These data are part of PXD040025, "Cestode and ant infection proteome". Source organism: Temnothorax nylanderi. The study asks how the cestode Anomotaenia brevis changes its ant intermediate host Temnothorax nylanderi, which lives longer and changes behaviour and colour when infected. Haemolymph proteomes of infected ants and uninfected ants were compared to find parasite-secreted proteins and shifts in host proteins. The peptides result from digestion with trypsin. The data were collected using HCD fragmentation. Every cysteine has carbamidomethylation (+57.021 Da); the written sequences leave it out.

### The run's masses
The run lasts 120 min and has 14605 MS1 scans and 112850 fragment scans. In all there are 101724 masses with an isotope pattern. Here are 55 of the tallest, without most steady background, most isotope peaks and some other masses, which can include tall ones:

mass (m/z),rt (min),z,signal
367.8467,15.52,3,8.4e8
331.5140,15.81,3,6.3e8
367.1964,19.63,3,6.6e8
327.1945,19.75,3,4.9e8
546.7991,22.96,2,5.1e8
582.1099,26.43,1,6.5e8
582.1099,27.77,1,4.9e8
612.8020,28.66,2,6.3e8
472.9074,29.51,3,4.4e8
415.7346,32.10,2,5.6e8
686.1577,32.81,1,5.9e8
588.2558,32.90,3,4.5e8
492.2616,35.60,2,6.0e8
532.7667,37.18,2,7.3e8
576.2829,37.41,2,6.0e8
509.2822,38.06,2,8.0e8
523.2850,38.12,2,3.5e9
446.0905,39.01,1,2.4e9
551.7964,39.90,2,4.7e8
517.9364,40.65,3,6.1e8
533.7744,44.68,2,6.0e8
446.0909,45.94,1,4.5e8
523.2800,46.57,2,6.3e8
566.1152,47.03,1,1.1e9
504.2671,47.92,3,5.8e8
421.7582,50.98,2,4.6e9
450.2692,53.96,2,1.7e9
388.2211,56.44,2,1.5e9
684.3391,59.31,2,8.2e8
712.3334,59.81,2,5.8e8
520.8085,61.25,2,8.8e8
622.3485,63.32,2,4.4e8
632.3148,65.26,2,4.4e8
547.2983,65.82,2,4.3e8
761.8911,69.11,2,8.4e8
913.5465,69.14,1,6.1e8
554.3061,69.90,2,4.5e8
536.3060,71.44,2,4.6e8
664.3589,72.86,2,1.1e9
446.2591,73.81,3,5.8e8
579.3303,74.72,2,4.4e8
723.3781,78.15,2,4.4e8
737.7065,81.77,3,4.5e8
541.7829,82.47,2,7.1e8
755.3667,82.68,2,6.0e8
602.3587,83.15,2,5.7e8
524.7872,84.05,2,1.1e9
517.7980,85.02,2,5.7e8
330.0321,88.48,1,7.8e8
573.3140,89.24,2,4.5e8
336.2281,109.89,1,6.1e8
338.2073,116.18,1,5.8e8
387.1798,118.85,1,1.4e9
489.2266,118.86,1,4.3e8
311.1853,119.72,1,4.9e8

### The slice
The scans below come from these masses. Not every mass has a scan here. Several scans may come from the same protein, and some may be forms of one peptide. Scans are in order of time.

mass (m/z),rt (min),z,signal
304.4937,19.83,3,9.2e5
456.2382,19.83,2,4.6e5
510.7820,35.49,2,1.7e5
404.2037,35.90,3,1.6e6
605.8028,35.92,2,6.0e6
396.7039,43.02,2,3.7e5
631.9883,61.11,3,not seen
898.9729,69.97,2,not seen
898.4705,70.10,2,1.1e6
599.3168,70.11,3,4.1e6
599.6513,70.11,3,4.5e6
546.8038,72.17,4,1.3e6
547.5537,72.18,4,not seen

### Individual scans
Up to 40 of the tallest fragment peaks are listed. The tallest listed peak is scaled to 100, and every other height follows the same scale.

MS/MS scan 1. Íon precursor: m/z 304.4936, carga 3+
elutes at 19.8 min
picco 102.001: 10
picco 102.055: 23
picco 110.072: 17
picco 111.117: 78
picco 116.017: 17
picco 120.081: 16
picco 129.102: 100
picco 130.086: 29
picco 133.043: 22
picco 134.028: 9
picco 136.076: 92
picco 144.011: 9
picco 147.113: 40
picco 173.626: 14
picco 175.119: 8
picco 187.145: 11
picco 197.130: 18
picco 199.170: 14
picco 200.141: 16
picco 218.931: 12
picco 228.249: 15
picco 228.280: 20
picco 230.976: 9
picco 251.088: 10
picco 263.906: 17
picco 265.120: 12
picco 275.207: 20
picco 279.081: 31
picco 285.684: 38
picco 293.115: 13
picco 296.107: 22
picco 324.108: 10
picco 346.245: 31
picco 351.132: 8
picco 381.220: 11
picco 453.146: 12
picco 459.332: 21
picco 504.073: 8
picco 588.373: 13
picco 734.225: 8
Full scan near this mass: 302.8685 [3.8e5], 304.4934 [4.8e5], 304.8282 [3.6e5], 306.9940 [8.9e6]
Annotated peaks: immonium E = 102.06, y1-H2O = 129.10, y1-NH3 = 130.09, a1 = 133.04, immonium Y = 136.08, y1 = 147.11, y3^2 = 173.63, y2 = 275.21, y5-H2O^2 = 285.68, a2 = 296.11, y3 = 346.25, b3 = 453.15, y4 = 459.33, y5 = 588.37
ID: CYEIAKK - confident
Source protein: Oxidoreductase yrbE (DBV15_03885, A0A4S2JN01, Temnothorax longispinosus)

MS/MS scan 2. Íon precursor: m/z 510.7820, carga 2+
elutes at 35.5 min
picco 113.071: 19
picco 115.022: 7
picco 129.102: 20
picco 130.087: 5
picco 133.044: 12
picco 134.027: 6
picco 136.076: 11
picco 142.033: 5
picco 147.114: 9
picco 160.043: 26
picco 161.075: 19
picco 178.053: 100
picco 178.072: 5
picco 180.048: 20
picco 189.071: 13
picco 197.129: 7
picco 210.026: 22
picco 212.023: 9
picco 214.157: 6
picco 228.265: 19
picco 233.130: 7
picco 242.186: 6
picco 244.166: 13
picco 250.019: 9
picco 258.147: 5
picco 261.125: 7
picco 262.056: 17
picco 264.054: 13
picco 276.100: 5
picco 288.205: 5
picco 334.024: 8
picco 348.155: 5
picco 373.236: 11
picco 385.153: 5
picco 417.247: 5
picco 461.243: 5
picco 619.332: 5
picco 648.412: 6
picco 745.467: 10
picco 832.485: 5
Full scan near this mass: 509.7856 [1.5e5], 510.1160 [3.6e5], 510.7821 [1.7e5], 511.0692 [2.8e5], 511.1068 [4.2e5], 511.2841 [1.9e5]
Annotated peaks: y1-H2O = 129.10, y1-NH3 = 130.09, immonium Y = 136.08, y1 = 147.11, a2 = 161.08, b2 = 189.07, y2 = 244.17, b3 = 276.10, internal-SPY = 348.16, y6^2 = 373.24, internal-SPYL = 461.24, y5 = 648.41, y6 = 745.47
ID: GMSPYLKPK - confident
Source protein: Oxidoreductase yrbE (DBV15_03885, A0A4S2JN01, Temnothorax longispinosus)

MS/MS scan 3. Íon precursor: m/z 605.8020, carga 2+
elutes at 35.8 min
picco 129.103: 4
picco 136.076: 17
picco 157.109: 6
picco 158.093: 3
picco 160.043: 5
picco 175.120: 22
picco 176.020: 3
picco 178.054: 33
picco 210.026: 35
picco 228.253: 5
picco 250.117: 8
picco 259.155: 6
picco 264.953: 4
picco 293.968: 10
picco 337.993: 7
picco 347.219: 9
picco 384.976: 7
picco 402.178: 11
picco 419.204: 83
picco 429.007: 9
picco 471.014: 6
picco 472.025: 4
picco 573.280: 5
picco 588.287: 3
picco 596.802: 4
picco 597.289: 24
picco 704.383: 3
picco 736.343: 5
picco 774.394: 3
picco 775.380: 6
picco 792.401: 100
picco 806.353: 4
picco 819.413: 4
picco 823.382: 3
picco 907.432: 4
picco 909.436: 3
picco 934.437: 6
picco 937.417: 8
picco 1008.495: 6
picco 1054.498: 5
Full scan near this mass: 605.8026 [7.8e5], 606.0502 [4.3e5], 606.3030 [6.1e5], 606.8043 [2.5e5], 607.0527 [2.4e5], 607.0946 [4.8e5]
Annotated peaks: immonium Y = 136.08, y1-H2O = 157.11, y1-NH3 = 158.09, y1 = 175.12, b3-NH3 = 402.18, b3 = 419.20, b5 = 573.28, prec-H2O^2 = 596.80, prec-NH3^2 = 597.29, b6 = 736.34, y7-H2O = 774.39, y7-NH3 = 775.38, y7 = 792.40, b7-NH3 = 806.35, b7 = 823.38, y8 = 907.43, b8 = 937.42, y9 = 1054.50
ID: RFDPGYSNVR - confident
Source protein: Oxidoreductase yrbE (DBV15_03885, A0A4S2JN01, Temnothorax longispinosus)

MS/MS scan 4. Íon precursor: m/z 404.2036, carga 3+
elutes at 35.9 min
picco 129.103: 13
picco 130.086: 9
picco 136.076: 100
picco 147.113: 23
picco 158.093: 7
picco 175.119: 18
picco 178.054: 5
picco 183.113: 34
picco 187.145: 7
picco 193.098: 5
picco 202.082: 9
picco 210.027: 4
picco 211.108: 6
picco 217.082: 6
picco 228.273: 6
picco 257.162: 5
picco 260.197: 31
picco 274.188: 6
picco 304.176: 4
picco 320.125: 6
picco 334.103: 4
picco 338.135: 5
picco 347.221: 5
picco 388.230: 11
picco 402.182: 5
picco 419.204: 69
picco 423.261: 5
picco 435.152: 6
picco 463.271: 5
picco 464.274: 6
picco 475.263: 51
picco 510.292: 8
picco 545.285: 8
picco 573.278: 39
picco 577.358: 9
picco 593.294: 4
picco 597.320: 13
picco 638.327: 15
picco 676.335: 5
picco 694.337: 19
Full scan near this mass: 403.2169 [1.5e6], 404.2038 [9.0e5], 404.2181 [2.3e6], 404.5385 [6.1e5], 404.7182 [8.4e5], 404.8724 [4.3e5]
Same neutral mass as scan 3, in a different charge state and at about the same time. The peaks in common include that scan's b3, b5 and y1.
Annotated peaks: immonium Y = 136.08, y1-NH3 = 158.09, y1 = 175.12, internal-SN = 202.08, y2-NH3 = 257.16, y2 = 274.19, b2 = 304.18, y3 = 388.23, b3-NH3 = 402.18, b3 = 419.20, y4 = 475.26, a5 = 545.29, b5 = 573.28, y5 = 638.33
ID: RFDPGYSNVR - confident
Source protein: Oxidoreductase yrbE (DBV15_03885, A0A4S2JN01, Temnothorax longispinosus)

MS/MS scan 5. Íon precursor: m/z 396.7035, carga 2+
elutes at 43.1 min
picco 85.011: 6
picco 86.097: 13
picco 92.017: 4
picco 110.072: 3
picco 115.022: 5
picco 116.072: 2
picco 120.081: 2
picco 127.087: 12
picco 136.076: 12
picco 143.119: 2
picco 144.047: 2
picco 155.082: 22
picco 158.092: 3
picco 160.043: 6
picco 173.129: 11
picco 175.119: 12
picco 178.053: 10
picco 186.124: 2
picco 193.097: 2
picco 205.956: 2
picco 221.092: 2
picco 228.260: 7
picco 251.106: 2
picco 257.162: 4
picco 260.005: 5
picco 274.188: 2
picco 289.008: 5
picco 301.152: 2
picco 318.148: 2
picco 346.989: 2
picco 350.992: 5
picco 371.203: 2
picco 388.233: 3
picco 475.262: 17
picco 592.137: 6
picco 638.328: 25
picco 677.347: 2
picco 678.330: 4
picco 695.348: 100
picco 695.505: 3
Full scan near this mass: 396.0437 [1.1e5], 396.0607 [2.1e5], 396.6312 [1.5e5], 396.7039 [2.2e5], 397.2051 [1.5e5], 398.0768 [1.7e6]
Against scan 4, the neutral mass is about 418.20 Da lighter. The peaks in common include that scan's y1, y2, y3, y4 and y5. Moved by the same mass: that scan's b5 to 155.08 (b2 here).
Annotated peaks: a2 = 127.09, immonium Y = 136.08, b2 = 155.08, y1-NH3 = 158.09, y1 = 175.12, internal-GY-CO = 193.10, internal-GY = 221.09, y2-NH3 = 257.16, y2 = 274.19, internal-SNV = 301.15, b3 = 318.15, y3-NH3 = 371.20, y3 = 388.23, y4 = 475.26, y5 = 638.33, y6-H2O = 677.35, y6-NH3 = 678.33, y6 = 695.35
ID: PGYSNVR - confident
Source protein: Oxidoreductase yrbE (DBV15_03885, A0A4S2JN01, Temnothorax longispinosus)

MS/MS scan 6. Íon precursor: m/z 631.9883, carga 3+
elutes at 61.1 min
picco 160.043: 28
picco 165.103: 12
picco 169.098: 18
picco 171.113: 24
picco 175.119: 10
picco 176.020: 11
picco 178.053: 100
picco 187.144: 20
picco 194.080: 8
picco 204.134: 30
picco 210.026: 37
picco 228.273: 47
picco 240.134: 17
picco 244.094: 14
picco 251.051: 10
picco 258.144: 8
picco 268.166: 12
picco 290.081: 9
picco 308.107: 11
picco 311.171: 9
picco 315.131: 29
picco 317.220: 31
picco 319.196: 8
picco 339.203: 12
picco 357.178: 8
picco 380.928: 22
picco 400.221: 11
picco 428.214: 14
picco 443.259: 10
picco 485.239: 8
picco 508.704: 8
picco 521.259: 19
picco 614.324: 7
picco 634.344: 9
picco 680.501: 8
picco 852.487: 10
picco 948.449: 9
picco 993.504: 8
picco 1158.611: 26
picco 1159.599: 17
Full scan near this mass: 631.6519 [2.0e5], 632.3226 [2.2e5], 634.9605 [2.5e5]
Annotated peaks: b2 = 171.11, y3 = 319.20, y5 = 521.26, y6 = 634.34, y9 = 948.45, y11 = 1158.61
ID: AVFCEKPIAENISDTAK isolated at M+1 - probable
Source protein: Oxidoreductase yrbE (DBV15_03885, A0A4S2JN01, Temnothorax longispinosus)

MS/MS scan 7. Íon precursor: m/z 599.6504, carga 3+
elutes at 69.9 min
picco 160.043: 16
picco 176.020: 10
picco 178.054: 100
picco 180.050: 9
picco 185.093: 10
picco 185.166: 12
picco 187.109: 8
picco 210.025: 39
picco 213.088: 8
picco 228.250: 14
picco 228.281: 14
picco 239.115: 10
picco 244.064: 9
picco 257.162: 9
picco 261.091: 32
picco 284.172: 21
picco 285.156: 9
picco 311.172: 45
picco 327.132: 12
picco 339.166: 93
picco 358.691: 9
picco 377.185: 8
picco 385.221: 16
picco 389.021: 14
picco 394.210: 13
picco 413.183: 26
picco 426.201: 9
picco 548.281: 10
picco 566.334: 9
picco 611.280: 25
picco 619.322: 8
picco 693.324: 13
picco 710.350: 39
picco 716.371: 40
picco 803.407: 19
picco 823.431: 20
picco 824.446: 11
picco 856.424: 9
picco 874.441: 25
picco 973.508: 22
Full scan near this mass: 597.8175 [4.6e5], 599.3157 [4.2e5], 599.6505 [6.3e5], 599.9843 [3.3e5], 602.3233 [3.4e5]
Annotated peaks: a2 = 185.09, b2 = 213.09, y2 = 284.17, internal-VNA = 285.16, internal-PNV = 311.17, b3 = 327.13, y6^2 = 358.69, y3 = 385.22, b4 = 426.20, y4 = 548.28, b6 = 611.28, y5 = 619.32, b7-NH3 = 693.32, b7 = 710.35, y6 = 716.37, y7 = 803.41, b8 = 823.43, y8-H2O = 856.42, y8 = 874.44, y9 = 973.51
ID: DPNVNAVIVASPAYTHK isolated at M+1 - confident
Source protein: a variant or close relative of Oxidoreductase yrbE (DBV15_03885, A0A4S2JN01, Temnothorax longispinosus)

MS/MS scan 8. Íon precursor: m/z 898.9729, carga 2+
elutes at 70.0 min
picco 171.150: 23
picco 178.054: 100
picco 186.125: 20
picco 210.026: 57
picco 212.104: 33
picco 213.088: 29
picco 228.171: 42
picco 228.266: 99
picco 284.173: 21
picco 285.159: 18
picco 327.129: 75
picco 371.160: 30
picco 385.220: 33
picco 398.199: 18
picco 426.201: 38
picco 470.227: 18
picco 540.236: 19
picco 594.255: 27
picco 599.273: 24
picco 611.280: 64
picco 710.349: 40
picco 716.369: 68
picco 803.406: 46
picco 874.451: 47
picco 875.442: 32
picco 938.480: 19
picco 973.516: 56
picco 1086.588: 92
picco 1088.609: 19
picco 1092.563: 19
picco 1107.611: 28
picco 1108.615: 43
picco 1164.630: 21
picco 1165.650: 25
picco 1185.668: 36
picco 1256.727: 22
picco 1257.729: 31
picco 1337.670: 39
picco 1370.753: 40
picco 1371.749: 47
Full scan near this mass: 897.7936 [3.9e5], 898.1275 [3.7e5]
Annotated peaks: internal-PN = 212.10, b2 = 213.09, y2 = 284.17, internal-VNA = 285.16, b3 = 327.13, y3 = 385.22, b4 = 426.20, b5 = 540.24, b6-NH3 = 594.26, b6 = 611.28, b7 = 710.35, y6 = 716.37, y7 = 803.41, y8 = 874.45, y9 = 973.52, y10 = 1086.59, y11 = 1185.67, y13 = 1370.75, y13 M+1 = 1371.75
ID: DPNVNAVIVASPAYTHK isolated at M+1 - confident
Source protein: a variant or close relative of Oxidoreductase yrbE (DBV15_03885, A0A4S2JN01, Temnothorax longispinosus)

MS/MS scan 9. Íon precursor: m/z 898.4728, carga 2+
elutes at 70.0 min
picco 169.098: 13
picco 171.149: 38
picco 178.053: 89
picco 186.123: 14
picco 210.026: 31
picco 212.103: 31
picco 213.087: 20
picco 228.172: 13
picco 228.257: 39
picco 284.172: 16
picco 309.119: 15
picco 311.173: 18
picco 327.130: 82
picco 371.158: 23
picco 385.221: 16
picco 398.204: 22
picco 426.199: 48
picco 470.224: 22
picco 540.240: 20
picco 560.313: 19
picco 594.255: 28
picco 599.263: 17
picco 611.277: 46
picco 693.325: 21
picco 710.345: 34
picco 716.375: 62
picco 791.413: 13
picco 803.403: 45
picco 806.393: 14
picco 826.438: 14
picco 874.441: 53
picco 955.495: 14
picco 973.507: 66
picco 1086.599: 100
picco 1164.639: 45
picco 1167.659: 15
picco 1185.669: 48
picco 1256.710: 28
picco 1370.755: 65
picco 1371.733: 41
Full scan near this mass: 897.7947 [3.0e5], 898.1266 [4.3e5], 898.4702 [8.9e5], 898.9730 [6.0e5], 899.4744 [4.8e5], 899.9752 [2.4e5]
Annotated peaks: internal-PA = 169.10, internal-PN = 212.10, b2 = 213.09, y2 = 284.17, b3-H2O = 309.12, internal-PNV = 311.17, b3 = 327.13, y3 = 385.22, a4 = 398.20, b4 = 426.20, b5 = 540.24, b6-NH3 = 594.26, b6 = 611.28, b7-NH3 = 693.33, b7 = 710.35, y6 = 716.38, y7 = 803.40, b8-NH3 = 806.39, y8 = 874.44, y9-H2O = 955.50, y9 = 973.51, y10 = 1086.60, y11-H2O = 1167.66, y11 = 1185.67, y12 = 1256.71, y13 = 1370.76
ID: DPNVNAVIVASPAYTHK - confident
Source protein: a variant or close relative of Oxidoreductase yrbE (DBV15_03885, A0A4S2JN01, Temnothorax longispinosus)

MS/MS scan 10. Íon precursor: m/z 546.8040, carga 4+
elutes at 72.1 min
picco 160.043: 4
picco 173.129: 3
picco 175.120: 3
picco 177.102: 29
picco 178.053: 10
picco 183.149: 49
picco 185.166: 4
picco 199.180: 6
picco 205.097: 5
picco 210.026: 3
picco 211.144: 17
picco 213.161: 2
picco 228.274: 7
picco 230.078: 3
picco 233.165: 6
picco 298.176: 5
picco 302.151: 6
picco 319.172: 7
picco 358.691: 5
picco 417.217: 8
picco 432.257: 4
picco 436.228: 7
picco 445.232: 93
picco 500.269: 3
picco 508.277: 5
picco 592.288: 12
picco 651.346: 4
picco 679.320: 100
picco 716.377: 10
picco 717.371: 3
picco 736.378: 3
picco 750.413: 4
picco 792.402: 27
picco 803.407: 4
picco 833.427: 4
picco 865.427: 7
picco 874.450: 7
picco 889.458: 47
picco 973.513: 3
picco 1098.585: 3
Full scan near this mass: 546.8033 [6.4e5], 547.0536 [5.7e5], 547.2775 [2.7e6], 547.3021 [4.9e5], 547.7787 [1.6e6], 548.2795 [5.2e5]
Against scan 9, the neutral mass is about 388.26 Da heavier. The peaks in common include that scan's y6, y7, y8 and y9.
Annotated peaks: a2 = 233.17, y6^2 = 358.69, b9^2 = 500.27, y6 = 716.38, y7 = 803.41, y8 = 874.45, y9 = 973.51
ID: IFKDPNVNAVIVASPAYTHK - probable
Source protein: a variant or close relative of Oxidoreductase yrbE (DBV15_03885, A0A4S2JN01, Temnothorax longispinosus)

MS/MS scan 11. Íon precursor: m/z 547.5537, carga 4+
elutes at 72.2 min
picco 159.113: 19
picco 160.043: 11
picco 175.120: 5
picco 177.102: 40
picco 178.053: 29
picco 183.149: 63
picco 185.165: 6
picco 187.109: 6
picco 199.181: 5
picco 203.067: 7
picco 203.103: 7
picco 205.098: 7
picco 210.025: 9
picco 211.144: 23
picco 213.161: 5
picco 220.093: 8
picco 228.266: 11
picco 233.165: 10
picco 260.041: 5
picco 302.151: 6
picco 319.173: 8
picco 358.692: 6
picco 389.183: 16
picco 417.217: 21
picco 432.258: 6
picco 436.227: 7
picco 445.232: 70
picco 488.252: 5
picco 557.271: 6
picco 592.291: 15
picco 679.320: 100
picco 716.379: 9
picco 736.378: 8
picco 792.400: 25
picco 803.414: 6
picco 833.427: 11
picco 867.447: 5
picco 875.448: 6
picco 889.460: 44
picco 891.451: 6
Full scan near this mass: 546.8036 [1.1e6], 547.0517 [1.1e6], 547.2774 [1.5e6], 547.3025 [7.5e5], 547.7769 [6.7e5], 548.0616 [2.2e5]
Annotated peaks: none
ID: not identified

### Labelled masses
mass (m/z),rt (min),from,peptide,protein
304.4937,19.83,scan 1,CYEIAKK,Oxidoreductase yrbE (A0A4S2JN01)
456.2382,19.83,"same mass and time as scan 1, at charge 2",CYEIAKK,Oxidoreductase yrbE (A0A4S2JN01)
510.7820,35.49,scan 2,GMSPYLKPK,Oxidoreductase yrbE (A0A4S2JN01)
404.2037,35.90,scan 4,RFDPGYSNVR,Oxidoreductase yrbE (A0A4S2JN01)
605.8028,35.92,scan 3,RFDPGYSNVR,Oxidoreductase yrbE (A0A4S2JN01)
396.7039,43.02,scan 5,PGYSNVR,Oxidoreductase yrbE (A0A4S2JN01)
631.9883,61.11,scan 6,AVFCEKPIAENISDTAK isolated at M+1,Oxidoreductase yrbE (A0A4S2JN01)
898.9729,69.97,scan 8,DPNVNAVIVASPAYTHK isolated at M+1,a variant or close relative of Oxidoreductase yrbE (A0A4S2JN01)
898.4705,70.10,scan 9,DPNVNAVIVASPAYTHK,a variant or close relative of Oxidoreductase yrbE (A0A4S2JN01)
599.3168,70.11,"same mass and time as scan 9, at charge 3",DPNVNAVIVASPAYTHK,a variant or close relative of Oxidoreductase yrbE (A0A4S2JN01)
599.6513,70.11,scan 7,DPNVNAVIVASPAYTHK isolated at M+1,a variant or close relative of Oxidoreductase yrbE (A0A4S2JN01)
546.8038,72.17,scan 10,IFKDPNVNAVIVASPAYTHK,a variant or close relative of Oxidoreductase yrbE (A0A4S2JN01)
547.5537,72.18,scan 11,not assigned,-

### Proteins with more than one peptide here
- Scans 1, 2, 3, 4, 5, 6, 7, 8, 9 and 10: 7 peptides of Oxidoreductase yrbE (DBV15_03885, A0A4S2JN01, Temnothorax longispinosus) or of its close relatives.